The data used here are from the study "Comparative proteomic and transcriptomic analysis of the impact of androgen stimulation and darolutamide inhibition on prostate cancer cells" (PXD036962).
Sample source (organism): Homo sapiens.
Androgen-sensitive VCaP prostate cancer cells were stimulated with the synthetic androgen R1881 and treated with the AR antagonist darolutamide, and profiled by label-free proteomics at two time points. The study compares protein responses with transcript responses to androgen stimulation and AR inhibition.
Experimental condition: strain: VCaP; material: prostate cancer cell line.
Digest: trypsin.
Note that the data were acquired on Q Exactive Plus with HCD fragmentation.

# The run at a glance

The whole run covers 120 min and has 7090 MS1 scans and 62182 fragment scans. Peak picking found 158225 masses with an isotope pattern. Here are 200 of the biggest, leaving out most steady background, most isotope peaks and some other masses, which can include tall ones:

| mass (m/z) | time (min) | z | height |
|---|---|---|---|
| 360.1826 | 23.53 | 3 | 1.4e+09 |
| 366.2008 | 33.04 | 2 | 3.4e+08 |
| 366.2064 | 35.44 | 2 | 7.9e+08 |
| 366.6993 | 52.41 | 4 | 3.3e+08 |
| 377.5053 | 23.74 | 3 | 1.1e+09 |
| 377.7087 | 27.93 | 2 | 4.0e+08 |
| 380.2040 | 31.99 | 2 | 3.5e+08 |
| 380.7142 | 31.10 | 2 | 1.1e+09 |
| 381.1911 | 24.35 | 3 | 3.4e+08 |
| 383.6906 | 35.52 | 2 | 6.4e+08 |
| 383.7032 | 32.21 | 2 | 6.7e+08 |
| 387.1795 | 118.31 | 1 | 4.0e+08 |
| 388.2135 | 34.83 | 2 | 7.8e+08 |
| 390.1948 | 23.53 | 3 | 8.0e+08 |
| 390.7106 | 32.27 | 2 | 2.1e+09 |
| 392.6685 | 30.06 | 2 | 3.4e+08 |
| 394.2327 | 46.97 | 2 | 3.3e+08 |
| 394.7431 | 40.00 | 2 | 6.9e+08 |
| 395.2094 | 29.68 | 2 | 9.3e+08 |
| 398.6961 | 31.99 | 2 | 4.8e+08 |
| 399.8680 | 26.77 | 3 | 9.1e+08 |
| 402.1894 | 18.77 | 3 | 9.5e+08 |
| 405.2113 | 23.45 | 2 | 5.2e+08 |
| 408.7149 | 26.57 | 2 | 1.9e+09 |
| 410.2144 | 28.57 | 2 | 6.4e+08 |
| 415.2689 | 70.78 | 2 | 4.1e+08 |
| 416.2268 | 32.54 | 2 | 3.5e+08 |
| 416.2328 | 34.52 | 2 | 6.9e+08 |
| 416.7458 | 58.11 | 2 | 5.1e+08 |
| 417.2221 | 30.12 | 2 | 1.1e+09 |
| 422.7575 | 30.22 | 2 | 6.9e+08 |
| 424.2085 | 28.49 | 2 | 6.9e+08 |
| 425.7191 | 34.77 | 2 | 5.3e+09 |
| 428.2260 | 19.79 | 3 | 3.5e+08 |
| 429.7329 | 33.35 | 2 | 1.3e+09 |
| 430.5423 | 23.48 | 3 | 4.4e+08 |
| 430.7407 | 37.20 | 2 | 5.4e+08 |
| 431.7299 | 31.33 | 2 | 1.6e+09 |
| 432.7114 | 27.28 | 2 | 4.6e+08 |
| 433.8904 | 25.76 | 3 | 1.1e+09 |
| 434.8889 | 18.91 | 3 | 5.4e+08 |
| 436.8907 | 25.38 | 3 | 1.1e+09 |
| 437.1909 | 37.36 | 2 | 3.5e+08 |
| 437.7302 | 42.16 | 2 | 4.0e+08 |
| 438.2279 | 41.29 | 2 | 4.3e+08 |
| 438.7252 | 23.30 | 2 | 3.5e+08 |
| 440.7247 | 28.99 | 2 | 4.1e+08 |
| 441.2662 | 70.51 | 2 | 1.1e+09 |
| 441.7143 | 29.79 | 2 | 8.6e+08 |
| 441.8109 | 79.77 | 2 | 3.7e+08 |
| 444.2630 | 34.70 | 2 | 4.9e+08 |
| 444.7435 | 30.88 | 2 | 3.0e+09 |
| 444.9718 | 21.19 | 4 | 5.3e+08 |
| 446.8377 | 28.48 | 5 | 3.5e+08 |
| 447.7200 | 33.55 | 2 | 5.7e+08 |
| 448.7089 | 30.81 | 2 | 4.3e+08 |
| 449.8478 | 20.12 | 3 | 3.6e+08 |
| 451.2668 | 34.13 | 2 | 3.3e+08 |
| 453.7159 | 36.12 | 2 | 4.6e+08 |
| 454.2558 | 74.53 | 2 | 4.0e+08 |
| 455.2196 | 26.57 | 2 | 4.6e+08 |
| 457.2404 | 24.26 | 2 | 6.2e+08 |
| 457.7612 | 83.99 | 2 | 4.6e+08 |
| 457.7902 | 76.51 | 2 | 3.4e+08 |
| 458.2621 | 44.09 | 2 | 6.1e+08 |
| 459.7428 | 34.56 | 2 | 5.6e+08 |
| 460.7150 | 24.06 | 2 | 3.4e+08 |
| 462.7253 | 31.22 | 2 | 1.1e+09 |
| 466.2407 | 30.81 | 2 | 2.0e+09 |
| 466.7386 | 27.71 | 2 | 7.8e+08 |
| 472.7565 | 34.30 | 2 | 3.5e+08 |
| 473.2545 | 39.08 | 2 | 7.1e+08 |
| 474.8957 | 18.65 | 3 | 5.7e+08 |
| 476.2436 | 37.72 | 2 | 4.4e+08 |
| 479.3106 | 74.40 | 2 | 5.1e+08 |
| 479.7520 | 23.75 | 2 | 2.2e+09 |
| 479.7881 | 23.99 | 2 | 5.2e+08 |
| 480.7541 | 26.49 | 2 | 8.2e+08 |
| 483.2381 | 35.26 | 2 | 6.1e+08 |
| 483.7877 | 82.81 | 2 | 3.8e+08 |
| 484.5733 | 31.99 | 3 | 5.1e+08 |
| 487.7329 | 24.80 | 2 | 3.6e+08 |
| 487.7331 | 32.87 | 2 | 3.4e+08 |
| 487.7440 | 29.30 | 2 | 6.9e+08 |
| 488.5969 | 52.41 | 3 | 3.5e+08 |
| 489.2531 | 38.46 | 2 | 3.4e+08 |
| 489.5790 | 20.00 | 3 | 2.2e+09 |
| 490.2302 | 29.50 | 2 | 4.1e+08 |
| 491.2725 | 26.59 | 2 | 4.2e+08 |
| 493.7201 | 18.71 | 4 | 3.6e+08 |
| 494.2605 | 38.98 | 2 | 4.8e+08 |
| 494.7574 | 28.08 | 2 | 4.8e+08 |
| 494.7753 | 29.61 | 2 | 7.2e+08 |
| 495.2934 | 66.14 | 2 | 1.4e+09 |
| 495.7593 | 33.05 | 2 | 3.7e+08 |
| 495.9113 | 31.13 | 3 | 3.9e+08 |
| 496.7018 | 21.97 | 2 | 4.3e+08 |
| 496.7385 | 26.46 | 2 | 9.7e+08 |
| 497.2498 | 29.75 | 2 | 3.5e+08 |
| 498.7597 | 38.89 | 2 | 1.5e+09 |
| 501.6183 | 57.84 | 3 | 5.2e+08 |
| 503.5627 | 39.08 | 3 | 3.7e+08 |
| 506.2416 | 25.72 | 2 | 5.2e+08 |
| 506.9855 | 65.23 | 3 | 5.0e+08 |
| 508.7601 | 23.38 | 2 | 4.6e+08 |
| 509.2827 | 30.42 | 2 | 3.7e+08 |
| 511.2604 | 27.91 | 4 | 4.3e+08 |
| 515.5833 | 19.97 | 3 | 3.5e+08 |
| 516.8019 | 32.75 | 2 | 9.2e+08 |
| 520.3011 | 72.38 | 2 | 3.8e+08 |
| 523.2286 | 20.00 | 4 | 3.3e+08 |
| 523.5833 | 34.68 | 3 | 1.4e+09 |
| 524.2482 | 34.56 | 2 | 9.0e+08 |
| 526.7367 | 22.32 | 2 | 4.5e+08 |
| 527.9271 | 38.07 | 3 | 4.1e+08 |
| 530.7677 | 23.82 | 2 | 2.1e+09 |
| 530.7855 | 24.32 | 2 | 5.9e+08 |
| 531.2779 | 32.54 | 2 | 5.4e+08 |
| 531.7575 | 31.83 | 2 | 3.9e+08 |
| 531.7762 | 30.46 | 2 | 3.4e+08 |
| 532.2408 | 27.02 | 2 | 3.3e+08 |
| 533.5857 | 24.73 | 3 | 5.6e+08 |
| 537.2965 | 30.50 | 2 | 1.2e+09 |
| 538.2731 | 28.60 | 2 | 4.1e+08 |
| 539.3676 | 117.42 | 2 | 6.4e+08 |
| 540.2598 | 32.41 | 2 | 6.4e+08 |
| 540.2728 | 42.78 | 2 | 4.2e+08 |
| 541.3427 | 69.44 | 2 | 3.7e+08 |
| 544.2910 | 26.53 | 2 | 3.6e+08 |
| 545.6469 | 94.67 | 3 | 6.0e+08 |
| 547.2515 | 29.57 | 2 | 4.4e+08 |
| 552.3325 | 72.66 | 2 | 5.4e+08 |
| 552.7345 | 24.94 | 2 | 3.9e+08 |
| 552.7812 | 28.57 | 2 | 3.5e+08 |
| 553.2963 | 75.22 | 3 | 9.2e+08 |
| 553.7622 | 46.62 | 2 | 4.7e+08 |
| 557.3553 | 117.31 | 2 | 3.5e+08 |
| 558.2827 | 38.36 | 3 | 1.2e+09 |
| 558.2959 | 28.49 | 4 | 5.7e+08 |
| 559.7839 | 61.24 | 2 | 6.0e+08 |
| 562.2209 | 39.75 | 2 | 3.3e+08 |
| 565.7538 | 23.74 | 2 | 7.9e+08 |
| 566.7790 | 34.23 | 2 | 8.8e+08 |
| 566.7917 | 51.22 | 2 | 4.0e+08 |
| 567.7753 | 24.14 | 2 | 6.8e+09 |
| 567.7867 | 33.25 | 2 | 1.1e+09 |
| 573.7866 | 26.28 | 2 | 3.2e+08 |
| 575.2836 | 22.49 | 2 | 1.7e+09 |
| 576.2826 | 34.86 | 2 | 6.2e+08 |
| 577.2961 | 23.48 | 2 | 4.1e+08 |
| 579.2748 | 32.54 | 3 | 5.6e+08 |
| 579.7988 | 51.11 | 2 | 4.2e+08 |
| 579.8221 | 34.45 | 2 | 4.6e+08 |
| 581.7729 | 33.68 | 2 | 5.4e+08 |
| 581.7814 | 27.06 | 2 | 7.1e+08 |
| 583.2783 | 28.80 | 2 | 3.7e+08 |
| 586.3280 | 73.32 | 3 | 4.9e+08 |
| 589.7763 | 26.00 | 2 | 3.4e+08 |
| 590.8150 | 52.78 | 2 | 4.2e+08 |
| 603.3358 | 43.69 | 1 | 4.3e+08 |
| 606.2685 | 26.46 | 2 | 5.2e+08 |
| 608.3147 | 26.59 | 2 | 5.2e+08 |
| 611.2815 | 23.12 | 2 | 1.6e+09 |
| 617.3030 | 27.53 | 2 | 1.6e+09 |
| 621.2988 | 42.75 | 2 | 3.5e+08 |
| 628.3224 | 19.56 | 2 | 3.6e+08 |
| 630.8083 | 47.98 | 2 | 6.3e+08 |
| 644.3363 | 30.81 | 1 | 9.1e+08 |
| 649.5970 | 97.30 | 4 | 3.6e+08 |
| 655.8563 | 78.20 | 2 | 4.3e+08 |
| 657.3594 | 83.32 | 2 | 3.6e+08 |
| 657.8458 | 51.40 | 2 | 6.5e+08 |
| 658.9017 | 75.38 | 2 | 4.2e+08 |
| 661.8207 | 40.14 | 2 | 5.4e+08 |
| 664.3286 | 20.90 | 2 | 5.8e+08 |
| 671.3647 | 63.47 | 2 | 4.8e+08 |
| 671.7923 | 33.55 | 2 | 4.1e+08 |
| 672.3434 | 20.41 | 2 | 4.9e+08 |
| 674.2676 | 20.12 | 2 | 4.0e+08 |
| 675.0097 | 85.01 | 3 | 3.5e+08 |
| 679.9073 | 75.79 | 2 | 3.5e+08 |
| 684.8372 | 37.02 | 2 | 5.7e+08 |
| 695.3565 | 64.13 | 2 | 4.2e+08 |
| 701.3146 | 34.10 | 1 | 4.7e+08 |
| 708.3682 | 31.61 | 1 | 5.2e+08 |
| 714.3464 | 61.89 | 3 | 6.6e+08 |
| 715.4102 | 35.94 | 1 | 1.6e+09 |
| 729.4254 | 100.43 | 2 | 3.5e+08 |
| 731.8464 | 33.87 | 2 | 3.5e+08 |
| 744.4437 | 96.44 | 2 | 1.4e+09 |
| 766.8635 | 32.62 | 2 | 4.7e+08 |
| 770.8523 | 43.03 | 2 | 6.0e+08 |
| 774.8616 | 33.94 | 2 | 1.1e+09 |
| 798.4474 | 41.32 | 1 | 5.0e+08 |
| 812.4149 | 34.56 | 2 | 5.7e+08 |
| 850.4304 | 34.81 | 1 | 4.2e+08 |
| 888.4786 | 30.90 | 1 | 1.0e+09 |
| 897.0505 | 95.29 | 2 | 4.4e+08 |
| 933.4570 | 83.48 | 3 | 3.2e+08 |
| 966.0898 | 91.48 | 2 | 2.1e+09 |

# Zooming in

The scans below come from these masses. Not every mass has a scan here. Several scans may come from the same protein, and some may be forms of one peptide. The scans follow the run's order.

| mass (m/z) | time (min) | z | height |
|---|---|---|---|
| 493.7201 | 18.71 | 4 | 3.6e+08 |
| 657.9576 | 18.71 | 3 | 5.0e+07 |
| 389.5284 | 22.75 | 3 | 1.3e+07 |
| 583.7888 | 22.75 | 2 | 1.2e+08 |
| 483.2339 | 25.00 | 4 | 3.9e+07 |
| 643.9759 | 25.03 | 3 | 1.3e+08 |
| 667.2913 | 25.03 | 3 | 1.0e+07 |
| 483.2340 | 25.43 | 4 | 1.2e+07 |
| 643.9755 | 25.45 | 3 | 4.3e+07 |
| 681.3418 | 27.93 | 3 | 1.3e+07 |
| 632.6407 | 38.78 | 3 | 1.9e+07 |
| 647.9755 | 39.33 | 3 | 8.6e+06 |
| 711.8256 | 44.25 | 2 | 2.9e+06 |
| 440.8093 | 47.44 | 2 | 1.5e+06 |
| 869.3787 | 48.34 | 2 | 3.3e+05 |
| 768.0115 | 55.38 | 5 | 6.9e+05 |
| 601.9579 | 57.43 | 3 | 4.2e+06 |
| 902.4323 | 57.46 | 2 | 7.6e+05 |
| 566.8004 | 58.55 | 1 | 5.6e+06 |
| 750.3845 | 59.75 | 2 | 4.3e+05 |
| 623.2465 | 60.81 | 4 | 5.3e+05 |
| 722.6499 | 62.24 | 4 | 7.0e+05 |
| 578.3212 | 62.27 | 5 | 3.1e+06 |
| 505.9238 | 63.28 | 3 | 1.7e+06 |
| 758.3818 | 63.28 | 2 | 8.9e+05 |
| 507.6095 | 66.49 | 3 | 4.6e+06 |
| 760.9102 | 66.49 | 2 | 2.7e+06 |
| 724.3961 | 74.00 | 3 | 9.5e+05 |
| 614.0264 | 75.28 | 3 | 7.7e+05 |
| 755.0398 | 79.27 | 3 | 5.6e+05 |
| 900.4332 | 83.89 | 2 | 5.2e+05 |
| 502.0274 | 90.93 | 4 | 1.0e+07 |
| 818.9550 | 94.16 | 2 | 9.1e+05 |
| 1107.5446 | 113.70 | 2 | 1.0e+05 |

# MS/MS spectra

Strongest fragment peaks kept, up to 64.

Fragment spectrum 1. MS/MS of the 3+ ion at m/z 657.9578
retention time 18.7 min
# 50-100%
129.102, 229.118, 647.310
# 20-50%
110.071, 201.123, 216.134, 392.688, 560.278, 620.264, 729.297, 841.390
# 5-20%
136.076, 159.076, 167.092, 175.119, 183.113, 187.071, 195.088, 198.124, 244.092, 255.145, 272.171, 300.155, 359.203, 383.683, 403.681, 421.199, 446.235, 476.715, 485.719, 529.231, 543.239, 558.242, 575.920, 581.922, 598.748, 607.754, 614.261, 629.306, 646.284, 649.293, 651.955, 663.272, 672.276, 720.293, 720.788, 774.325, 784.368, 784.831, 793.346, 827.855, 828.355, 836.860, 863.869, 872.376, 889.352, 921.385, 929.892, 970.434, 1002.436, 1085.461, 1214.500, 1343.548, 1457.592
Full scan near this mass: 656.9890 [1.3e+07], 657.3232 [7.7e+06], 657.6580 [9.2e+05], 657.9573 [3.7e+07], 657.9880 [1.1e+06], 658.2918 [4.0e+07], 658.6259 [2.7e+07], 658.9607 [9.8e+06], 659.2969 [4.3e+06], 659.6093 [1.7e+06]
Fragment assignments: Imm-H 110.071, internal AS 159.076, internal GH-28 167.092, y1 175.119, internal DA 187.071, internal GH 195.088, internal SK-18 198.124, a2 201.123, internal SK 216.134, b2 229.118, internal NE 244.092, y2-17 255.145, y2 272.171, b3 300.155, y3 359.203, y7-18(2+) 383.683, y7(2+) 392.688, y8(2+) 421.199, y4 446.235, y9-18(2+) 476.715, y9(2+) 485.719, y15(3+) 558.242, y5 560.278, y16(3+) 581.922, y11-18(2+) 598.748, y11(2+) 607.754, y17(3+) 620.264, y6 647.310, precursor-18(3+) 651.955, y12(2+) 672.276, y13-18(2+) 720.293, y13-17(2+) 720.788, y13(2+) 729.297, y7 784.368, y14-17(2+) 784.831, y14(2+) 793.346, y15-18(2+) 827.855, y15-18(2+) iso1 828.355, y15(2+) 836.860, y8 841.390, y16-17(2+) 863.869, y16(2+) 872.376, y17-17(2+) 921.385, y17(2+) 929.892, y9 970.434, b9 1002.436, y10 1085.461, y11 1214.500, y12 1343.548, y13 1457.592
Plausible peptides:
1. IDASKNEEDEGHSNSSPR - high, 99%

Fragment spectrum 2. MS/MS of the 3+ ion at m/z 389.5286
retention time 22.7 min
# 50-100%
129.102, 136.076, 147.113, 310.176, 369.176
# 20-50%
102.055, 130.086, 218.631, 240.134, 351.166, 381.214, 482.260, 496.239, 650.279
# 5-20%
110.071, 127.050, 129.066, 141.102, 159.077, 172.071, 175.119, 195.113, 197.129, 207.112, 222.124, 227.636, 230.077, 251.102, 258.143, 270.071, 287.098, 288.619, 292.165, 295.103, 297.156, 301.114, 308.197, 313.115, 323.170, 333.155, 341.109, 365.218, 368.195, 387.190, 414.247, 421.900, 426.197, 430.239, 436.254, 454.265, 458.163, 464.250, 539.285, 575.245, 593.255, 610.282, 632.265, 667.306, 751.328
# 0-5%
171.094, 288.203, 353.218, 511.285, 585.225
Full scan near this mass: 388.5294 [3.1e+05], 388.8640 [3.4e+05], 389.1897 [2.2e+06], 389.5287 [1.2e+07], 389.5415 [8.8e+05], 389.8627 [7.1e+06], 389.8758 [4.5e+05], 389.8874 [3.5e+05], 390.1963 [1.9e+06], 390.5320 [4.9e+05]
Fragment assignments: a1 102.055, y1-18 129.102, y1-17 130.086, Imm-Y 136.076, y1 147.113, internal GN 172.071, internal ND 230.077, b2-18 240.134, b2 258.143, internal GND 287.098, y2-18 292.165, internal NDA 301.114, y2 310.176, b3-18 369.176, y3 381.214, b3 387.190, b4-18 482.260, y4 496.239, b5-18 539.285, y5-17 593.255, y5 610.282, y6-17 650.279, y6 667.306
Plausible peptides:
1. EKELGNDAYK - high, 99%

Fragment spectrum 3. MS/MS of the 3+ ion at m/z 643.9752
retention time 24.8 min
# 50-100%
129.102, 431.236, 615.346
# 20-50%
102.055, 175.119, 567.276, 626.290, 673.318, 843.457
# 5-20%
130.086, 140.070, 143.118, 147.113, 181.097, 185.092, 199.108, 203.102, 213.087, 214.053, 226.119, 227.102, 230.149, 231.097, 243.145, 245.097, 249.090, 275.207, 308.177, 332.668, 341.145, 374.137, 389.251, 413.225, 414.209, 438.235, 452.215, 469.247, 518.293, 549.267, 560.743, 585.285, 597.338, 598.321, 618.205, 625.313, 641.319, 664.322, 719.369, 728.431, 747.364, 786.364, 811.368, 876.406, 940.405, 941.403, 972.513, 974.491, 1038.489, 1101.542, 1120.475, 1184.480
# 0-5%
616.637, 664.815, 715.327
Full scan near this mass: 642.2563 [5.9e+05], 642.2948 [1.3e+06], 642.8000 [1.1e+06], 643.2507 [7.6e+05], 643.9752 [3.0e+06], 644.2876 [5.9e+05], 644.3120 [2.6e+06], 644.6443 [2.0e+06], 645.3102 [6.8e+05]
Fragment assignments: a1 102.055, y1-18 129.102, y1-17 130.086, y1 147.113, internal PE-28 199.108, a2 203.102, b2-18 213.087, internal PE 227.102, internal TK 230.149, b2 231.097, internal NK 243.145, internal PM(ox) 245.097, y2 275.207, y5(2+) 308.177, b6-18(2+) 332.668, internal PEN 341.145, internal EPM(ox) 374.137, y3 389.251, y7-18(2+) 413.225, b4-18 438.235, y4 518.293, b5-18 567.276, b5 585.285, y5-18 597.338, y5-17 598.321, y5 615.346, internal PM(ox)EED 618.205, y11-64(2+) 641.319, y11(2+) 673.318, y6 728.431, y13(2+) 786.364, b7-18 811.368, y7 843.457, b8-18 940.405, b8-18 iso1 941.403, y9 1101.542, b10-18 1184.480
Plausible peptides:
1. ETKPEPM(ox)EEDLPENKK - high, 99%

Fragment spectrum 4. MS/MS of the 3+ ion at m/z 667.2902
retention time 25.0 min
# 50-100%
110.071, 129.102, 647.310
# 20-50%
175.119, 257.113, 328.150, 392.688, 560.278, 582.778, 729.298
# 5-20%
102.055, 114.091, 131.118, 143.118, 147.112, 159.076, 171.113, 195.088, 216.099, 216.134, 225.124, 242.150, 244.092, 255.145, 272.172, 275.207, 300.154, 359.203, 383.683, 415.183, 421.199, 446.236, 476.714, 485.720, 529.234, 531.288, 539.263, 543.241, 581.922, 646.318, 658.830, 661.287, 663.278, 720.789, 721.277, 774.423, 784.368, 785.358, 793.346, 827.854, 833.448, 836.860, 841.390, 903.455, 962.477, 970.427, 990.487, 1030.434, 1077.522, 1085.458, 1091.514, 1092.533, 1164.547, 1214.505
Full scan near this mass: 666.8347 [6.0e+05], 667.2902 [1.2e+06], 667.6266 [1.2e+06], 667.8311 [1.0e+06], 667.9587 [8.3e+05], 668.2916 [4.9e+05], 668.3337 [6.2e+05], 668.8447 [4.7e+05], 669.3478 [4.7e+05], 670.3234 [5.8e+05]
Against scan 1, this peptide measures about 28.00 Da heavier. Shared peaks include scan 1's y9, y9(2+), y10, y11, y13(2+), y14(2+), y15(2+) and y16(3+). Moved by the same mass: that scan's b2 to 257.113, b3 to 328.150, b9 to 1030.434.
Fragment assignments: Imm-E 102.055, Imm-H 110.071, a1 114.091, internal AS 159.076, y1 175.119, internal GH 195.088, internal NE-28 216.099, internal SK 216.134, internal NE 244.092, y2-17 255.145, b2 257.113, y2 272.172, a3 300.154, b3 328.150, y3 359.203, y7-18(2+) 383.683, y7(2+) 392.688, b4 415.183, y8(2+) 421.199, y4 446.236, y9-18(2+) 476.714, y9(2+) 485.720, y5 560.278, y16(3+) 581.922, y6 647.310, precursor-18(3+) 661.287, y13(2+) 729.298, y7 784.368, y14(2+) 793.346, y15-18(2+) 827.854, y15(2+) 836.860, y8 841.390, y9 970.427, b9 1030.434, y10 1085.458, y11 1214.505
Plausible peptides:
1. (fo)-IDASKNEEDEGHSNSSPR - fairly high, 90%

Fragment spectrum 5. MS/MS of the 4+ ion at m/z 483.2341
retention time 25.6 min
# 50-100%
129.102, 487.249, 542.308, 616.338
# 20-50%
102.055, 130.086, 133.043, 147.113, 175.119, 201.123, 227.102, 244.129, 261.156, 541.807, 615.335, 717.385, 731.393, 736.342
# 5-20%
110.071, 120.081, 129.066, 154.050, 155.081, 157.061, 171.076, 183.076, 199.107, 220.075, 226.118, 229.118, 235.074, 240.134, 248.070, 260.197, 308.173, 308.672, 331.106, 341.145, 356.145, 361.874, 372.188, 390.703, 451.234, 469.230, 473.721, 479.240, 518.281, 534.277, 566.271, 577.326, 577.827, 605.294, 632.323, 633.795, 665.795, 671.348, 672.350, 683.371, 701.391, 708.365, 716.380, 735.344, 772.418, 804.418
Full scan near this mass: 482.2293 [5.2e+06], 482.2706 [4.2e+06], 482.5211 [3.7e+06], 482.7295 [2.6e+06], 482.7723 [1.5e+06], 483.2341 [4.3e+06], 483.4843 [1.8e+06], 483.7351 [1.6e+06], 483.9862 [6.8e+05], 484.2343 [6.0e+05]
Fragment assignments: Imm-E 102.055, y1-18 129.102, y1-17 130.086, y1 147.113, b2-18 240.134, y4(2+) 244.129, y2 261.156, y3-18 372.188, b8(2+) 479.240, y4 487.249, b11(2+) 665.795
Plausible peptides:
1. KETKPEPM(ox)EEDLPENK - fairly high, 90%

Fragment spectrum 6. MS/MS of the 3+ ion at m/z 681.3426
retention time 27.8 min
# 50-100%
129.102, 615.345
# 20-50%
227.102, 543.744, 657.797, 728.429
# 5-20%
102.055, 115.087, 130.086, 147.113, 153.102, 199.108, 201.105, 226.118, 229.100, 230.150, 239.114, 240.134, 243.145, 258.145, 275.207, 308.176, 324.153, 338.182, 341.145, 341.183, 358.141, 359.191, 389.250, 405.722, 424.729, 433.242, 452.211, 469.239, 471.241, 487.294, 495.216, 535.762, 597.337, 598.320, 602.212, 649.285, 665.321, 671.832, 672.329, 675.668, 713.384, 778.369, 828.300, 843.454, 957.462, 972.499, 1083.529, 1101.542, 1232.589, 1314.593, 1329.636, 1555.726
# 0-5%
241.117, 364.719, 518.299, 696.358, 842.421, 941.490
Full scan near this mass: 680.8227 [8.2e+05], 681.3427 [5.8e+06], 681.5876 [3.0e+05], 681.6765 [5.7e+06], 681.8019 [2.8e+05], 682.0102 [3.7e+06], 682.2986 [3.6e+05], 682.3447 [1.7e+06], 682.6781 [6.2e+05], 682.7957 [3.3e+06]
Against scan 3, the neutral mass is about 112.10 Da heavier. Recurring here: that scan's y2, y3, y4, y5, y5(2+), y6, y7 and y9. Moved by the same mass, divided by the ion's charge: that scan's y13(2+) to 842.421 (y14(2+) here).
Fragment assignments: Imm-E 102.055, y1-18 129.102, y1-17 130.086, y1 147.113, internal PE-28 199.108, internal PM-28 201.105, internal PE 227.102, internal PM 229.100, a2 230.150, b2-18 240.134, b2-17 241.117, internal NK 243.145, b2 258.145, y2 275.207, y5(2+) 308.176, internal PEP 324.153, internal PEN 341.145, b3-18 341.183, internal EPM 358.141, b3 359.191, y6(2+) 364.719, y3 389.250, b7(2+) 405.722, internal PENK 469.239, b8(2+) 471.241, y4 518.299, b9(2+) 535.762, y5-18 597.337, y5-17 598.320, internal PMEED 602.212, y5 615.345, b11-17(2+) 649.285, b11(2+) 657.797, y11(2+) 665.321, precursor-17(3+) 675.668, b6-17 696.358, b6 713.384, y6 728.429, y13(2+) 778.369, y14(2+) 842.421, y7 843.454, y16(2+) 957.462, y8 972.499, y9-18 1083.529, y9 1101.542, y10 1232.589, b11 1314.593, y11 1329.636, y13 1555.726
Plausible peptides:
1. KETKPEPMEEDLPENKK - high, 99%

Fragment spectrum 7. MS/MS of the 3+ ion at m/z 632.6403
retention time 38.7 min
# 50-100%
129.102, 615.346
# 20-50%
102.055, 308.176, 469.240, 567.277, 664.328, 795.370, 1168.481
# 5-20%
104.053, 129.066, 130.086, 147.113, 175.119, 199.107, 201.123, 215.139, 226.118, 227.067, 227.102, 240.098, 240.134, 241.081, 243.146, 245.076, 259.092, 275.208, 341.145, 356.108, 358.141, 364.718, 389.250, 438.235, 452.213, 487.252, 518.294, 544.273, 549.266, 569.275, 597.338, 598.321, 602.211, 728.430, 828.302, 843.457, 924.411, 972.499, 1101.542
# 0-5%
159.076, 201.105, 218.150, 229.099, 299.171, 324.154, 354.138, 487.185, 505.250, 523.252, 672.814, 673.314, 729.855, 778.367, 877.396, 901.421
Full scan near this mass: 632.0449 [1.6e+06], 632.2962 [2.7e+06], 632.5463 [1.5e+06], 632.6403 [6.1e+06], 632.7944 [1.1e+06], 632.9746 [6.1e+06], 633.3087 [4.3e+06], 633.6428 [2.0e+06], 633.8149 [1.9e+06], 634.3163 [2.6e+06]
Fragment assignments: a1 102.055, Imm-M 104.053, y1-18 129.102, y1-17 130.086, y1 147.113, internal PE-28 199.107, internal PM-28 201.105, internal ED-18 227.067, internal PE 227.102, internal PM 229.099, internal EE-18 241.081, internal NK 243.146, internal ED 245.076, internal EE 259.092, y2 275.208, y5-18(2+) 299.171, y5(2+) 308.176, b3-17 324.154, internal PEN 341.145, internal EPM 358.141, y6(2+) 364.718, y3 389.250, b4 438.235, internal PENK 469.240, internal EPME 487.185, y4 518.294, b5-18 549.266, b5 567.277, y5-18 597.338, y5-17 598.321, internal PMEED 602.211, y5 615.346, b6 664.328, y6 728.430, y13(2+) 778.367, b7 795.370, y7 843.457, b8 924.411, y8 972.499, y9 1101.542, b10 1168.481
Plausible peptides:
1. ET(-h2o)KPEPMEEDLPENKK - low, 45%
2. E(-h2o)TKPEPMEEDLPENKK - low, 40%

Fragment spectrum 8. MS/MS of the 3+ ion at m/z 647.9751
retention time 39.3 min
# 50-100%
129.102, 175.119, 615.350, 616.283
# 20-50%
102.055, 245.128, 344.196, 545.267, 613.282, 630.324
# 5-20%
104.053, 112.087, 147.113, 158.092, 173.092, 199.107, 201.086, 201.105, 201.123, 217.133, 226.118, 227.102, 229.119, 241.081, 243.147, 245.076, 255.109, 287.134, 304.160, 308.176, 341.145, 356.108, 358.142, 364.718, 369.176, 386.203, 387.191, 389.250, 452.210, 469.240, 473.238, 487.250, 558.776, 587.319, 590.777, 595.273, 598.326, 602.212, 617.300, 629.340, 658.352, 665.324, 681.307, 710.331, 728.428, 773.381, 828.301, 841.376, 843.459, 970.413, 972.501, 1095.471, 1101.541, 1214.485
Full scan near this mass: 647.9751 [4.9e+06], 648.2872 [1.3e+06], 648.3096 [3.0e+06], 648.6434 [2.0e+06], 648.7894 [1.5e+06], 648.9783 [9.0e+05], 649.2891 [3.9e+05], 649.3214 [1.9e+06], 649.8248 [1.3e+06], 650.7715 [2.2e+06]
Against scan 3, this peptide measures about 12.00 Da heavier. Shared peaks include that scan's y1, y3, y5, y5(2+), y6, y7 and y9.
Fragment assignments: Imm-E 102.055, Imm-M 104.053, y1-18 129.102, y1 147.113, b2-18 241.081, y5(2+) 308.176, internal PEN 341.145, internal EPM 358.142, y6(2+) 364.718, b3-18 369.176, b3 387.191, y3 389.250, internal PENK 469.240, b5-18 595.273, internal PMEED 602.212, b5 613.282, y5 615.350, y11(2+) 665.324, b6 710.331, y6 728.428, b7 841.376, y7 843.459, b8 970.413, y8 972.501, y9 1101.541, b10 1214.485
Plausible peptides:
1. (fo)-ETKPEPMEEDLPENKK - medium, 80%
2. ET(fo)KPEPMEEDLPENKK - very low, 5%
3. other - very low, 15%

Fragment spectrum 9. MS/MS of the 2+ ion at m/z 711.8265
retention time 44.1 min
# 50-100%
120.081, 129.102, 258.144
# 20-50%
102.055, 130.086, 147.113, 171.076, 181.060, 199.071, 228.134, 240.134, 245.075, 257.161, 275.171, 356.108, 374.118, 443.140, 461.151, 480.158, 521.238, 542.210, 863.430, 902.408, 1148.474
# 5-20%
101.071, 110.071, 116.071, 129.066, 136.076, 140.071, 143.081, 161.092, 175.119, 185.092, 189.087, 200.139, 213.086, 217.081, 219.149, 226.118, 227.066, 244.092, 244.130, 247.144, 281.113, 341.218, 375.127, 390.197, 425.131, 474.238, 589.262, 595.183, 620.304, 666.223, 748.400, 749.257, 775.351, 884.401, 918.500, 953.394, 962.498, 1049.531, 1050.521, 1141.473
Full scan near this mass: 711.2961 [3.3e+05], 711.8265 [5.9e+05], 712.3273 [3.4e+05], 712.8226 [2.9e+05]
Fragment assignments: Imm-Q 101.071, Imm-E 102.055, y1-18 129.102, y1-17 130.086, y1 147.113, a2 217.081, b2-18 227.066, internal DQ 244.092, internal DK 244.130, b2 245.075, y2-18 257.161, y2-17 258.144, y2 275.171, b3-18 356.108, b3 374.118, y3 390.197, b4-18 443.140, b4 461.151, internal DKVM 474.238, y4 521.238, b5-18 542.210, y5 620.304, y6 748.400, y7 863.430, b8-18 884.401, b8 902.408, y8 962.498, y9 1049.531, b10 1148.474
Plausible peptides:
1. (fo)-ESESVDKVMDQK - fairly high, 85%
2. other - very low, 15%

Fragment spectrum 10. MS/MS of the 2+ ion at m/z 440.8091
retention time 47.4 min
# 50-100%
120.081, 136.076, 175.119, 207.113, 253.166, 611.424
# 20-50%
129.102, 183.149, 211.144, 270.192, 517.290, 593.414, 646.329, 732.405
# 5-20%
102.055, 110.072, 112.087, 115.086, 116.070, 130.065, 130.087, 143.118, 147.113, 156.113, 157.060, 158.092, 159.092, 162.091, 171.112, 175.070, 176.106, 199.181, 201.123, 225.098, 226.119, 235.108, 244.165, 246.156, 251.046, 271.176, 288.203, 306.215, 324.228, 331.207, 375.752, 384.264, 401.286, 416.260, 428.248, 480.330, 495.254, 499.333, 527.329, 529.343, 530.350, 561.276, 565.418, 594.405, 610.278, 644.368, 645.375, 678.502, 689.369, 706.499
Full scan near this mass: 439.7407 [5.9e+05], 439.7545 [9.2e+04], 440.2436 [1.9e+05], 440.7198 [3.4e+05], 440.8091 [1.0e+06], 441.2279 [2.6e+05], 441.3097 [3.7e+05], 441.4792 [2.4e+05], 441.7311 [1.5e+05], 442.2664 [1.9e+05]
Fragment assignments: Imm-R-17 112.087, y1-17 158.092, y1 175.119, b2-17 253.166, b2 270.192, y2-17 271.176, y2 288.203, y5(2+) 306.215, internal PII 324.228, y6-17(2+) 375.752, y6(2+) 384.264, y3 401.286, b4 480.330, a5 565.418, b5 593.414, y5-17 594.405, y5 611.424, a6 678.502, b6 706.499
Plausible peptides:
1. LRPIILR - fairly high, 95%

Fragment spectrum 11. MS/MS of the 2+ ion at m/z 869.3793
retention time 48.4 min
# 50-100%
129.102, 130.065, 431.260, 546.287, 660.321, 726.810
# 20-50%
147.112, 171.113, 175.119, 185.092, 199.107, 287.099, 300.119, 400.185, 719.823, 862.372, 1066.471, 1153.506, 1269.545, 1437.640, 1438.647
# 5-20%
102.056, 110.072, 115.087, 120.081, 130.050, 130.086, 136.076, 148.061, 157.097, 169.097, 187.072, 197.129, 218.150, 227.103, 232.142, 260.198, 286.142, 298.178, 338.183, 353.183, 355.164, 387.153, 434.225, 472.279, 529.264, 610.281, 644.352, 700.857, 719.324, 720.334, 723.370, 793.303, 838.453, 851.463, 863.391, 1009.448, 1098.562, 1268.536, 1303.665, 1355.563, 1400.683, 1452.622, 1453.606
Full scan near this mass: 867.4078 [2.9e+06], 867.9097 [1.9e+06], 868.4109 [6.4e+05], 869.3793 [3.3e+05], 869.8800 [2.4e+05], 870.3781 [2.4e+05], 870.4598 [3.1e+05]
Fragment assignments: Imm-E 102.056, Imm-F 120.081, y1-18 129.102, y1-17 130.086, y1 147.112, y2 218.150, b3 286.142, internal LPS 298.178, internal PSD 300.119, internal PSDS 387.153, y4 434.225, y6 660.321, y14(2+) 726.810, y8 862.372, y9 1009.448, y10 1066.471, y11 1153.506, y12 1268.536, y12 iso1 1269.545, y13 1355.563, y14 1452.622
Plausible peptides:
1. GDLPSDSGFSDPESEAK - high, 99%

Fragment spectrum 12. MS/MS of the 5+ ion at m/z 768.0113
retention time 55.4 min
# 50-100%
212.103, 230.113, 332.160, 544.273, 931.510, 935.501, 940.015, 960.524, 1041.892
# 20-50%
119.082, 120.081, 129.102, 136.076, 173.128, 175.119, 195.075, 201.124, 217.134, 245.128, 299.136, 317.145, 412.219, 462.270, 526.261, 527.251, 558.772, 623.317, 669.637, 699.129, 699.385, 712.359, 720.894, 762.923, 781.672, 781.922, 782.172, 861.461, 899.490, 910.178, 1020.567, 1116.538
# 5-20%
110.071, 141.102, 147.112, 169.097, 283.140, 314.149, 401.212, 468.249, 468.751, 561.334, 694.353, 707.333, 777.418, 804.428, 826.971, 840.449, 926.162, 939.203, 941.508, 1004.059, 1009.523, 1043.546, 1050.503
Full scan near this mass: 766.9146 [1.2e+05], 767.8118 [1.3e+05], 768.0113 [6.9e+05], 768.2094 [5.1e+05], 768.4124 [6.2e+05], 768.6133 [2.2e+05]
Fragment assignments: Imm-F 120.081, internal PA-28 141.102, internal PA 169.097, internal SL-28 173.128, y1 175.119, internal SL 201.124, b2-18 212.103, internal PF-28 217.134, b2 230.113, internal PF 245.128, internal NPA 283.140, b3-18 299.136, internal PFS-18 314.149, b3 317.145, internal PFS 332.160, b4-18 412.219, b5-18 526.261, b5-17 527.251, b5 544.273, b6-18 623.317, b7-18 694.353, b7 712.359, y13(2+) 762.923, y14(2+) 826.971, y22(3+) 861.461, y24(3+) 931.510, y16(2+) 940.015, y25(3+) 960.524, y17(2+) 1004.059, y26(3+) 1009.523, y27(3+) 1041.892
Plausible peptides:
1. TQSLNPAPFSPLTAQQM(ox)KPEKPSTLQRPQETVIR picked at isotope +1 - fairly high, 85%
2. other - very low, 15%

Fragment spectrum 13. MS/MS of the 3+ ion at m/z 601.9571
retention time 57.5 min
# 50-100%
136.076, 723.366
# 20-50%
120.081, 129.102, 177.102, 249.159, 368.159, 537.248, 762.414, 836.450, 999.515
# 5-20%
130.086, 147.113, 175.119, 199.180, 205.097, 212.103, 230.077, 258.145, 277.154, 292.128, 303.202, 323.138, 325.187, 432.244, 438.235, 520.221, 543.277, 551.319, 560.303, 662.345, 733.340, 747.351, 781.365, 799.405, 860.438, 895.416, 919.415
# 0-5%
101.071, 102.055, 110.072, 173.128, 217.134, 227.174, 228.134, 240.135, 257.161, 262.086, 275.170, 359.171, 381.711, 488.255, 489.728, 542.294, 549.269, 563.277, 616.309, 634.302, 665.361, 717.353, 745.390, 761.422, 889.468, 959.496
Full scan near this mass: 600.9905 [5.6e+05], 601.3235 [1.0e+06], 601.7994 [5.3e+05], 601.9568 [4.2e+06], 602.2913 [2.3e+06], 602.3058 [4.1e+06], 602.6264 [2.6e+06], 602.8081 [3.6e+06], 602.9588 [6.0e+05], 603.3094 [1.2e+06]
Fragment assignments: Imm-Q 101.071, Imm-F 120.081, y1-18 129.102, y1-17 130.086, Imm-Y 136.076, y1 147.113, y2-18 257.161, y2-17 258.145, y2 275.170, internal PNL 325.187, internal NPF 359.171, y6(2+) 381.711, y3 438.235, b4-17 520.221, b4 537.248, y4 551.319, internal PNLYQ 616.309, b5 634.302, y5 665.361, y6-17 745.390, y6 762.414, b6 781.365, b7 895.416, y8-64 959.496
Plausible peptides:
1. KFM(ox)NPFNM(ox)PNLYQK - high, 99%
Apparently also in the isolation window: GFYIYQEGVK (2+), giving b2 205.097, y3 303.202, b3 368.159, y4 432.244, y5 560.303, y6 723.366, y7 836.450, y8 999.515

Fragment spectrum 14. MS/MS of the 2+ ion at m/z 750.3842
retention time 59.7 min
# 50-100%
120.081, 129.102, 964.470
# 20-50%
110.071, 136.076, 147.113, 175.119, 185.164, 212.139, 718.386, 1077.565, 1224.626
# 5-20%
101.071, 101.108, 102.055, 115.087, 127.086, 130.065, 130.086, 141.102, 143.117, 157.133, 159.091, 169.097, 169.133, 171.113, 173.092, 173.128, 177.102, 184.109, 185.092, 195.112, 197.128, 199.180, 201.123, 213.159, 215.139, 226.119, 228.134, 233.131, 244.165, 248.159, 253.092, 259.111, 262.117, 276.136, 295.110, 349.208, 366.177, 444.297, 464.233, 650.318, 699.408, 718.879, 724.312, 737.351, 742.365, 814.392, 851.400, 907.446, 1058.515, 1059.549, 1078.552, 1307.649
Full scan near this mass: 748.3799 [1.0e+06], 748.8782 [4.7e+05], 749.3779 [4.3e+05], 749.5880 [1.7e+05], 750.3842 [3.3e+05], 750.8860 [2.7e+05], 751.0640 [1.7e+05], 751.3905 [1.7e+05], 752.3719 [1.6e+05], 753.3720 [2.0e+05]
Fragment assignments: a1 101.108, Imm-F 120.081, y1-18 129.102, y1-17 130.086, y1 147.113, Imm-W 159.091, b2-64 212.139, internal IGG 228.134, y2 248.159, b2-17 259.111, b2 276.136, y3 349.208, y4 464.233, y5 650.318, precursor-64(2+) 718.386, y6 737.351, y8 907.446, y9 964.470, y10-18 1059.549, y10 1077.565, y11 1224.626
Plausible peptides:
1. KM(ox)FIGGLSWDTTK - high, 99%

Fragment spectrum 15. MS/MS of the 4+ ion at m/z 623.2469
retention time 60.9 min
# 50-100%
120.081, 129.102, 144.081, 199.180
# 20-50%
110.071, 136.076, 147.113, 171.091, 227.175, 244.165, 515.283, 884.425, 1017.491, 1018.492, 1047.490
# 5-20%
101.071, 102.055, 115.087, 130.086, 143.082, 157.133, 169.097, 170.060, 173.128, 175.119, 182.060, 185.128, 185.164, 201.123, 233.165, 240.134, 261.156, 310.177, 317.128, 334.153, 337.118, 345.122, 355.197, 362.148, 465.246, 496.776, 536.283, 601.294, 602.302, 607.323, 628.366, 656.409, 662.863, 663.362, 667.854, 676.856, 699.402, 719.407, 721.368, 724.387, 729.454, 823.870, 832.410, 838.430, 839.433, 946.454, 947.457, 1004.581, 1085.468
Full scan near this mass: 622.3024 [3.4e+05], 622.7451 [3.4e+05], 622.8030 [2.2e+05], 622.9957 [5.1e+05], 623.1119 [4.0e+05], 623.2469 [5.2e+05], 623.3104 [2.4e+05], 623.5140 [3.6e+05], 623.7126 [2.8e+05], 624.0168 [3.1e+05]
Fragment assignments: none
Plausible peptides: unknown

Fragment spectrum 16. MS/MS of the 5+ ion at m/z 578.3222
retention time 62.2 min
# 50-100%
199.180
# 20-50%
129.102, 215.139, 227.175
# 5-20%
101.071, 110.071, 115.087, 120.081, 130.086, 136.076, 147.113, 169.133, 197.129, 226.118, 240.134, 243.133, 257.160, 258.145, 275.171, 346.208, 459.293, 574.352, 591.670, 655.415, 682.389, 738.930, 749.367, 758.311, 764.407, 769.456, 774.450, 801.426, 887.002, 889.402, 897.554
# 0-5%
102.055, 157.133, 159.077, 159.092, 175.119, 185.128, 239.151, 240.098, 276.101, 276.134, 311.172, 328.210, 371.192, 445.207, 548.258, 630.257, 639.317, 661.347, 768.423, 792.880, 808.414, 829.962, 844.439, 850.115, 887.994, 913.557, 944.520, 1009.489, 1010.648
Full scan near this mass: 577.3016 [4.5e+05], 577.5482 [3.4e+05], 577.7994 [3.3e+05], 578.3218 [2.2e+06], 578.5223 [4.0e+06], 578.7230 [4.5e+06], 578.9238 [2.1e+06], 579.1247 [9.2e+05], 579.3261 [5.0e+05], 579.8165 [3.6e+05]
Fragment assignments: Imm-Q 101.071, Imm-E 102.055, Imm-H 110.071, y1-18 129.102, y1-17 130.086, y1 147.113, internal AL-28 157.133, internal PV-28 169.133, internal AL 185.128, internal PV 197.129, a2 199.180, internal LE-28 215.139, internal PQ 226.118, b2 227.175, internal LE 243.133, y2-18 257.160, y2-17 258.145, y2 275.171, internal QM(ox) 276.101, internal NPV 311.172, y6(2+) 328.210, y3 346.208, internal LEQ 371.192, y4 459.293, y10(2+) 574.352, y16(3+) 591.670, y6 655.415, y12(2+) 682.389, y13(2+) 738.930, y20(3+) 764.407, y7 769.456, y14(2+) 774.450, y15-17(2+) 829.962, y22(3+) 850.115, y16(2+) 887.002, y8 897.554, y17(2+) 944.520
Plausible peptides:
1. LILEQM(ox)QKDPQALSEHLKNPVIAQK - high, 99%

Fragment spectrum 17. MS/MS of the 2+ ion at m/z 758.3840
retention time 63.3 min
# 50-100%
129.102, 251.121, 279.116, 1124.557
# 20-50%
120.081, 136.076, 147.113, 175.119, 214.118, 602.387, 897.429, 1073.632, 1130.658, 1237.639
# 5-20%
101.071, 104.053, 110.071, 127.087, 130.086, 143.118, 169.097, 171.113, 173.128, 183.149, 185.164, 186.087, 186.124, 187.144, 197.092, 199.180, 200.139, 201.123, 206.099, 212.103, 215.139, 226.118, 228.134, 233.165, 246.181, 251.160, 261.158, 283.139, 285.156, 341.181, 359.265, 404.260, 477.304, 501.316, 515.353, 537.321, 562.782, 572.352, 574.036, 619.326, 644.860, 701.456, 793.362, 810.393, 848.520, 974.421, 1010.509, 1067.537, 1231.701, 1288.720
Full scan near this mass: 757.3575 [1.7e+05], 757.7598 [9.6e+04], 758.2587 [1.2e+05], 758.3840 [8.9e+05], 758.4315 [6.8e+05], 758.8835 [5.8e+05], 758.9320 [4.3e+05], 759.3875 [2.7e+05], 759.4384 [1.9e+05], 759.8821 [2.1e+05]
Fragment assignments: Imm-M 104.053, Imm-F 120.081, y1-18 129.102, y1-17 130.086, internal IG-28 143.118, y1 147.113, internal IG 171.113, internal LS-28 173.128, internal LS 201.123, internal IGG 228.134, internal FI-28 233.165, a2 251.121, internal FI 261.158, b2 279.116, y4 477.304, y10(2+) 562.782, b6 619.326, y6 810.393, y7 897.429, y8 1010.509, y9 1067.537, y10 1124.557, y11 1237.639
Plausible peptides:
1. MFIGGLSW(diox)DTTKK - fairly high, 90%

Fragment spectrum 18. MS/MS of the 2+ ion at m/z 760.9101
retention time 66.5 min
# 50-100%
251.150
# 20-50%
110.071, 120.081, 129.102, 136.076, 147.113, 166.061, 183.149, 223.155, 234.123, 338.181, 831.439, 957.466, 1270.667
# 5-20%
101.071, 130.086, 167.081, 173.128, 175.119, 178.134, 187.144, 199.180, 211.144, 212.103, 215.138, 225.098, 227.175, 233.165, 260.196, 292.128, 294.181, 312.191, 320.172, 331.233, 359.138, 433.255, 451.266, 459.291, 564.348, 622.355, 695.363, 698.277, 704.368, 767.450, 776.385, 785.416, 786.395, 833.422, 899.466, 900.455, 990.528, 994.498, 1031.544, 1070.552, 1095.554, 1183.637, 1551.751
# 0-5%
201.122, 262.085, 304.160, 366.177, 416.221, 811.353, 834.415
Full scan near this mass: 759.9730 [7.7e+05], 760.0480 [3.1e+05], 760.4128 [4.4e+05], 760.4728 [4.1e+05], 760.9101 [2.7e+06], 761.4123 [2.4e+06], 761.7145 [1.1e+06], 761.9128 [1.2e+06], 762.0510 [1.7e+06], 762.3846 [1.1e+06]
Fragment assignments: Imm-Q 101.071, Imm-H 110.071, y1-18 129.102, y1-17 130.086, Imm-Y 136.076, y1 147.113, internal SL-28 173.128, internal LL-28 199.180, internal SL 201.122, a2 223.155, internal HS 225.098, internal LL 227.175, b2 251.150, y2 260.196, internal YQ 292.128, b3-18 320.172, y3 331.233, b3 338.181, b4-18 433.255, b4 451.266, y4 459.291, b5 564.348, y5 622.355, y12-18(2+) 695.363, y12(2+) 704.368, y6 785.416, b8 899.466, y8 957.466, y9 1070.552, y10 1183.637, y11 1270.667
Plausible peptides:
1. LHSLLGDYYQAIK - high, 99%

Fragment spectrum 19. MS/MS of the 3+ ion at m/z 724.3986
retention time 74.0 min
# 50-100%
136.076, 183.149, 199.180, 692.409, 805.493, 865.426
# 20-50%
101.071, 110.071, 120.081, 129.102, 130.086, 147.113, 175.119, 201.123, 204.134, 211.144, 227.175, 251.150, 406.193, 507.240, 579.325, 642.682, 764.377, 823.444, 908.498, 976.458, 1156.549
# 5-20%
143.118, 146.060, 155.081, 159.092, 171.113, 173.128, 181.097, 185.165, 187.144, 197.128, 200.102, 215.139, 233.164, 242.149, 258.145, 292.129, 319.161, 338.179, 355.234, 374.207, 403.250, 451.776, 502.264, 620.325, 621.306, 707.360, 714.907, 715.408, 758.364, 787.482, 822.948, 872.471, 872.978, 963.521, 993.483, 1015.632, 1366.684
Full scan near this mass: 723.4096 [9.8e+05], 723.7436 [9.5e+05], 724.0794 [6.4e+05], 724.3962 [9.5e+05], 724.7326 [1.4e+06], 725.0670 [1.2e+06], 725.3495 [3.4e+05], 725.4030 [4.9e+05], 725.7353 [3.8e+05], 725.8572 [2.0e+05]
Fragment assignments: Imm-Q 101.071, Imm-H 110.071, y1-18 129.102, y1-17 130.086, Imm-Y 136.076, y1 147.113, internal SL-28 173.128, internal LP-28 183.149, internal LT-28 187.144, internal LT-18 197.128, internal LL-28 199.180, internal SL 201.123, y2 204.134, internal LP 211.144, internal LT 215.139, internal LL 227.175, internal LQ 242.149, b2 251.150, internal GSL 258.145, internal YQ 292.129, y3 319.161, b3 338.179, internal LQL 355.234, internal PIY 374.207, b7(2+) 403.250, y4 406.193, b8(2+) 451.776, internal PIYQ 502.264, y5 507.240, b5 579.325, y6 620.325, b6 692.409, y7 707.360, y8 764.377, b7-18 787.482, b7 805.493, y9 865.426, y17-18(2+) 908.498, y10-17 976.458, y10 993.483, b9 1015.632, y11 1156.549, y13 1366.684
Plausible peptides:
1. LHSLQLLPIYQTGSLTSDGK - high, 99%

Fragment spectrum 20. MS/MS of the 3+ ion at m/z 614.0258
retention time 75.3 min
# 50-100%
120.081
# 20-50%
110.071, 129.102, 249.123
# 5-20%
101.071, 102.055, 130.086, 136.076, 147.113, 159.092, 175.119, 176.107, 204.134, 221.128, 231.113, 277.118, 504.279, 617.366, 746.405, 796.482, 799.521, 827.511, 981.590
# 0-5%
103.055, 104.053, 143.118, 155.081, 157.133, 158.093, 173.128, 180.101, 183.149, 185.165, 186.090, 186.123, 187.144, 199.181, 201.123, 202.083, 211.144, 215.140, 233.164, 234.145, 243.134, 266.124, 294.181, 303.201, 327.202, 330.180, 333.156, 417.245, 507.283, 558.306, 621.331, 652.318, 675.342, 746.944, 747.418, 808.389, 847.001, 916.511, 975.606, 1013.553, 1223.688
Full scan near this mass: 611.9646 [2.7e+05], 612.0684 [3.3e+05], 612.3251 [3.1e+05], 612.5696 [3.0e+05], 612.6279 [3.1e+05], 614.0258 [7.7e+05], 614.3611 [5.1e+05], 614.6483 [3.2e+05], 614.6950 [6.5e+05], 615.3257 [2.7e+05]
Fragment assignments: Imm-E 102.055, Imm-F 120.081, y1-18 129.102, y1-17 130.086, y1 147.113, internal PG 155.081, internal TV-28 173.128, internal PL-28 183.149, y2-18 186.123, internal TV 201.123, internal SN 202.083, y2 204.134, internal PL 211.144, internal LE-28 215.140, a2 221.128, b2-18 231.113, internal LE 243.134, b2 249.123, y3 303.201, b3-18 330.180, y4 417.245, y5 504.279, y10(2+) 507.283, b5 617.366, y7 746.405, y14(2+) 746.944, y15(2+) 796.482, a7 799.521, b7 827.511, y16(2+) 847.001, y9 916.511, b9 981.590, y10 1013.553, y12 1223.688
Plausible peptides:
1. FTVIRPLPGLELSNVGK - high, 99%

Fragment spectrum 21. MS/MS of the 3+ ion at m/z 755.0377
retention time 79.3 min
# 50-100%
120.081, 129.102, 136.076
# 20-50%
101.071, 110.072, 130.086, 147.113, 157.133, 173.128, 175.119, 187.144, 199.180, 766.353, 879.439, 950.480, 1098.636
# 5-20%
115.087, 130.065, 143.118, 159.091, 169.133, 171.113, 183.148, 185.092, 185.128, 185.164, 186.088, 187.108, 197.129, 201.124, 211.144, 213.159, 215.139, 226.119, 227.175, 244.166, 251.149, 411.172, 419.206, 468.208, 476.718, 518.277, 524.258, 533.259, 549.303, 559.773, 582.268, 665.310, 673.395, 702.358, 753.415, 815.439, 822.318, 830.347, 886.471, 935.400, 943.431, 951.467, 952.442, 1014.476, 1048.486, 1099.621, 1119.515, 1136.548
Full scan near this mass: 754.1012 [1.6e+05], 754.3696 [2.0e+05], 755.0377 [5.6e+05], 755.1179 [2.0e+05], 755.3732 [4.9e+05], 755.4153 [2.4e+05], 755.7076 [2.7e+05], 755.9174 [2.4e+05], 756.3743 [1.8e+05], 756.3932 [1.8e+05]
Fragment assignments: a1 101.071, Imm-H 110.072, Imm-Y 136.076, y1 175.119, b7-18(2+) 411.172, y3 419.206, b8-17(2+) 468.208, b8(2+) 476.718, b9-18(2+) 524.258, b9(2+) 533.259, b10-18(2+) 559.773, y4 582.268, y5-64 665.310, y6-64 766.353, b7-17 822.318, y6 830.347, y7-64 879.439, b8-17 935.400, y7 943.431, y8-64 950.480, y8 1014.476, b9-17 1048.486, b10-17 1119.515, b10 1136.548
Plausible peptides:
1. QNEQMHALLAIALTM(ox)YPM(ox)R - high, 99%

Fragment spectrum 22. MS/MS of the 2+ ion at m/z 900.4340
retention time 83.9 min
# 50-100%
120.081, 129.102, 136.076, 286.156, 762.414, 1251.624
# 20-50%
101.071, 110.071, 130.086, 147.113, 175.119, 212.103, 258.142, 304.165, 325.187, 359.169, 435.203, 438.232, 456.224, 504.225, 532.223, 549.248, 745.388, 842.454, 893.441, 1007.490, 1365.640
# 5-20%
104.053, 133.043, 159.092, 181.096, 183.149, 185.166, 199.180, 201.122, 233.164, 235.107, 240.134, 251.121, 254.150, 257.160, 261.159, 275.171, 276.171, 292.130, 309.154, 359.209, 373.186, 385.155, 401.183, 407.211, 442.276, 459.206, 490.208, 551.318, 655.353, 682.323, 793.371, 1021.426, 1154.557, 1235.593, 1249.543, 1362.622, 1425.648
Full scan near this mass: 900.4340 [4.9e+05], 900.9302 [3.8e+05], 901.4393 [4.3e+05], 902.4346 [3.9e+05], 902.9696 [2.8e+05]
Against scan 13, this peptide measures about 4.00 Da lighter. Shared peaks include that scan's y1, y2, y3, y4 and y6.
Fragment assignments: Imm-Q 101.071, Imm-M 104.053, Imm-F 120.081, a1 129.102, y1-17 130.086, Imm-Y 136.076, y1 147.113, internal NP 212.103, y2-18 257.160, y2-17 258.142, y2 275.171, a2 276.171, b2-18 286.156, internal YQ 292.130, b2 304.165, internal PNL 325.187, internal NPF 359.169, a3 407.211, b3 435.203, y3 438.232, internal MPNL 456.224, internal FMNP 490.208, b4-17 532.223, b4 549.248, y4 551.318, y6-17 745.388, y6 762.414, b6 793.371, y7 893.441, y8 1007.490, b8-17 1021.426, y9 1154.557, b10 1249.543, y10 1251.624, b11 1362.622, y11 1365.640
Plausible peptides:
1. (fo)-KFMNPFNMPNLYQK - medium, 65%
2. other - very low, 35%

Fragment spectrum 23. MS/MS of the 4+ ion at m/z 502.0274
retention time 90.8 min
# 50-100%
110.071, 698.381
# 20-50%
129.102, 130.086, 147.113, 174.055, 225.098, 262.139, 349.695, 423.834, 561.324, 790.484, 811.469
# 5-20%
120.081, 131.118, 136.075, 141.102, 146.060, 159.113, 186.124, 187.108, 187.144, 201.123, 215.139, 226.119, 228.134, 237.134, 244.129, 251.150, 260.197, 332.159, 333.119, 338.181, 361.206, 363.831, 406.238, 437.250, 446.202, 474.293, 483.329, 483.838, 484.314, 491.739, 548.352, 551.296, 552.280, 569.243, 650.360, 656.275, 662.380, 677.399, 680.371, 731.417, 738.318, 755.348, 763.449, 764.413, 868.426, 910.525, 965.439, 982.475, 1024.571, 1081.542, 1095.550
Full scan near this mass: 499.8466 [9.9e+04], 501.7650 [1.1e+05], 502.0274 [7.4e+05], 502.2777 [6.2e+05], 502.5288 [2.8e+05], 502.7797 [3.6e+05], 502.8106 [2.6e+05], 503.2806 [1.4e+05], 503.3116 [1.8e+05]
Fragment assignments: Imm-H 110.071, y1-18 129.102, y1-17 130.086, y1 147.113, internal SV-28 159.113, internal SV 187.108, internal SL 201.123, internal HS 225.098, internal LN 228.134, internal VH 237.134, y2-18 244.129, internal LH 251.150, y2 262.139, b2 332.159, internal W(diox)N 333.119, internal LHS 338.181, y6(2+) 349.695, y3 361.206, y7(2+) 406.238, internal HSVL 437.250, b3 446.202, y4 474.293, y5 561.324, internal W(diox)NVH 569.243, y12(2+) 662.380, y6-18 680.371, y6 698.381, y7 811.469, b7 868.426, y8 910.525, y9 1024.571, b9 1095.550
Plausible peptides:
1. IW(diox)NVHSVLNVLHSLVDK - fairly high, 90%

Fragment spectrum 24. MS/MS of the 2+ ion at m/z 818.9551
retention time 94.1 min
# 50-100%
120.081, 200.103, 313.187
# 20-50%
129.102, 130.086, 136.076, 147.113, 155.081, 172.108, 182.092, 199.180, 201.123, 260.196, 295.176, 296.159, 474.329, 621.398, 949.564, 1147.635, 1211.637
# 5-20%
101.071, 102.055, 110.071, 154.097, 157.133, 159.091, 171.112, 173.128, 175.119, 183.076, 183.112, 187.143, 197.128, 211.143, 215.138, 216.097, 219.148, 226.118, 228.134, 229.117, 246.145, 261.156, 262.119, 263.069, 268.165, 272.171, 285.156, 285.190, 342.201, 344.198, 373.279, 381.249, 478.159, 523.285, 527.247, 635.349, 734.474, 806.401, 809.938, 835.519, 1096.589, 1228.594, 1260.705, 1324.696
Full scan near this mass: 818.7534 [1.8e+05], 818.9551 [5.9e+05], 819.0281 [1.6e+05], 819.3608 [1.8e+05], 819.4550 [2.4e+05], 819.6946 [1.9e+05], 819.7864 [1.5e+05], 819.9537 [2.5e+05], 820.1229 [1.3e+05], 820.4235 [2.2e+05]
Fragment assignments: a1 101.071, Imm-F 120.081, y1-18 129.102, y1-17 130.086, y1 147.113, a2 172.108, b2-18 182.092, b2-17 183.076, internal TL-28 187.143, internal TL-18 197.128, b2 200.103, internal ID-28 201.123, internal TL 215.138, internal NT 216.097, internal ID 229.117, y2 260.196, internal DM(ox) 263.069, a3 285.190, b3-18 295.176, b3-17 296.159, b3 313.187, internal LID 342.201, y3 373.279, y4 474.329, internal DM(ox)NT 478.159, b5-18 523.285, y5 621.398, y6 734.474, precursor-18(2+) 809.938, y7 835.519, y8 949.564, y9 1096.589, y10-64 1147.635, y10 1211.637, y11 1324.696
Plausible peptides:
1. QALIDM(ox)NTLFTLLK - high, 99%

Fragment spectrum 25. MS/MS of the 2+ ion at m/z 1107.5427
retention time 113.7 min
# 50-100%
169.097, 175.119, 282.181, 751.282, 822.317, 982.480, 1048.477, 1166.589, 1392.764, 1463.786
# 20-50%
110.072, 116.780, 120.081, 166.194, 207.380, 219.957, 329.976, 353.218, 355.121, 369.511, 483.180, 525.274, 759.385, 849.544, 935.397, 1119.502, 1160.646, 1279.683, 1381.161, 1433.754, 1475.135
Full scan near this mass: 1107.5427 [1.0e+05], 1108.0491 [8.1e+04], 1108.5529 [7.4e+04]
Fragment assignments: Imm-H 110.072, y1 175.119, b3 355.121, b4 483.180, b6 751.282, b14(2+) 759.385, b7 822.317, b8 935.397, y8 982.480, b9 1048.477, b10 1119.502, y10 1166.589, y11 1279.683, y12 1392.764, y13 1463.786
Plausible peptides:
1. (pyro)-QNEQMHALLAIALTMYPMR - fairly high, 90%

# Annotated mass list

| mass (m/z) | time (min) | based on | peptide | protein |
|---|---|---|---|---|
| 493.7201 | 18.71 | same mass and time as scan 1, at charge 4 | IDASKNEEDEGHSNSSPR | HNRNPD |
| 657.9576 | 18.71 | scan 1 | IDASKNEEDEGHSNSSPR | HNRNPD |
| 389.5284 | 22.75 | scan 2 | EKELGNDAYK | STIP1 |
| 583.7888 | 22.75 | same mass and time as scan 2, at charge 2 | EKELGNDAYK | STIP1 |
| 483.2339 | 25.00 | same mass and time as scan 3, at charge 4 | ETKPEPM(ox)EEDLPENKK | STIP1 |
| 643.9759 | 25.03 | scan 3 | ETKPEPM(ox)EEDLPENKK | STIP1 |
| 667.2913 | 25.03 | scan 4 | (fo)-IDASKNEEDEGHSNSSPR | HNRNPD |
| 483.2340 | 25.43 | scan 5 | KETKPEPM(ox)EEDLPENK | STIP1 |
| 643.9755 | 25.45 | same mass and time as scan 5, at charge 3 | KETKPEPM(ox)EEDLPENK | STIP1 |
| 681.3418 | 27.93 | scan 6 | KETKPEPMEEDLPENKK | STIP1 |
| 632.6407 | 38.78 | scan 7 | ET(-h2o)KPEPMEEDLPENKK (site uncertain) | STIP1 |
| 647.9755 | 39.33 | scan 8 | (fo)-ETKPEPMEEDLPENKK (site uncertain) | STIP1 |
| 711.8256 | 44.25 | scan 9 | (fo)-ESESVDKVMDQK | HNRNPD |
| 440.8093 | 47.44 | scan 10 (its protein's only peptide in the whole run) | LRPIILR | PPP1R3D (rests on one peptide) |
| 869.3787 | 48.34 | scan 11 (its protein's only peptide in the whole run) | GDLPSDSGFSDPESEAK | DOT1L (rests on one peptide) |
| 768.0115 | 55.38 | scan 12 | TQSLNPAPFSPLTAQQM(ox)KPEKPSTLQRPQETVIR picked at isotope +1 | AFDN |
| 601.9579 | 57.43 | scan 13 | KFM(ox)NPFNM(ox)PNLYQK | STIP1 |
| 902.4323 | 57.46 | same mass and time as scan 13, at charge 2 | KFM(ox)NPFNM(ox)PNLYQK | STIP1 |
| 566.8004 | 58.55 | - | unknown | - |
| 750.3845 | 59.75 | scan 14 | KM(ox)FIGGLSWDTTK | HNRNPD |
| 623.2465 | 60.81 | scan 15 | unknown | - |
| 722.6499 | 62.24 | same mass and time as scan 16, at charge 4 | LILEQM(ox)QKDPQALSEHLKNPVIAQK | STIP1 |
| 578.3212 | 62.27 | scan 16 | LILEQM(ox)QKDPQALSEHLKNPVIAQK | STIP1 |
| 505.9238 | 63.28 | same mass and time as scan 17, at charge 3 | MFIGGLSW(diox)DTTKK | HNRNPD |
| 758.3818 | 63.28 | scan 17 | MFIGGLSW(diox)DTTKK | HNRNPD |
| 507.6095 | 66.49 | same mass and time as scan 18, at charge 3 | LHSLLGDYYQAIK | EIF3L |
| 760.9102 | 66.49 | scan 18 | LHSLLGDYYQAIK | EIF3L |
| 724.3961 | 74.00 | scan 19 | LHSLQLLPIYQTGSLTSDGK | HPS3 |
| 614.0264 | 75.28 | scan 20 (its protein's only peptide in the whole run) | FTVIRPLPGLELSNVGK | GTF2IRD2 (or a close relative) (rests on one peptide) |
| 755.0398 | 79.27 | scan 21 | QNEQMHALLAIALTM(ox)YPM(ox)R | EIF3L |
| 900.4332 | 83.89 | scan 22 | (fo)-KFMNPFNMPNLYQK (uncertain) | STIP1, if the peptide is right |
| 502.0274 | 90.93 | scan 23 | IW(diox)NVHSVLNVLHSLVDK | EIF3L |
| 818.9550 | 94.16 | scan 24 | QALIDM(ox)NTLFTLLK | ABCB7 |
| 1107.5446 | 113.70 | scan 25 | (pyro)-QNEQMHALLAIALTMYPMR | EIF3L |

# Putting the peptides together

- Scans 1, 4, 9, 14 and 17: 4 peptides of Heterogeneous nuclear ribonucleoprotein D0 (HNRNPD, Q14103). These scans cover residues 68-85, 98-111 and 147-158 of its 355 residues.
- Scans 2, 3, 5, 6, 7, 8, 13 and 16: 6 peptides of Stress-induced-phosphoprotein 1 (STIP1, P31948). These scans cover residues 123-136, 207-223, 228-237 and 506-530 of its 543 residues. Scan 22 may belong here too.
- Scans 18, 21, 23 and 25: 3 peptides of Eukaryotic translation initiation factor 3 subunit L (EIF3L, Q9Y262). These scans cover residues 221-237, 280-292 and 363-381 of its 564 residues.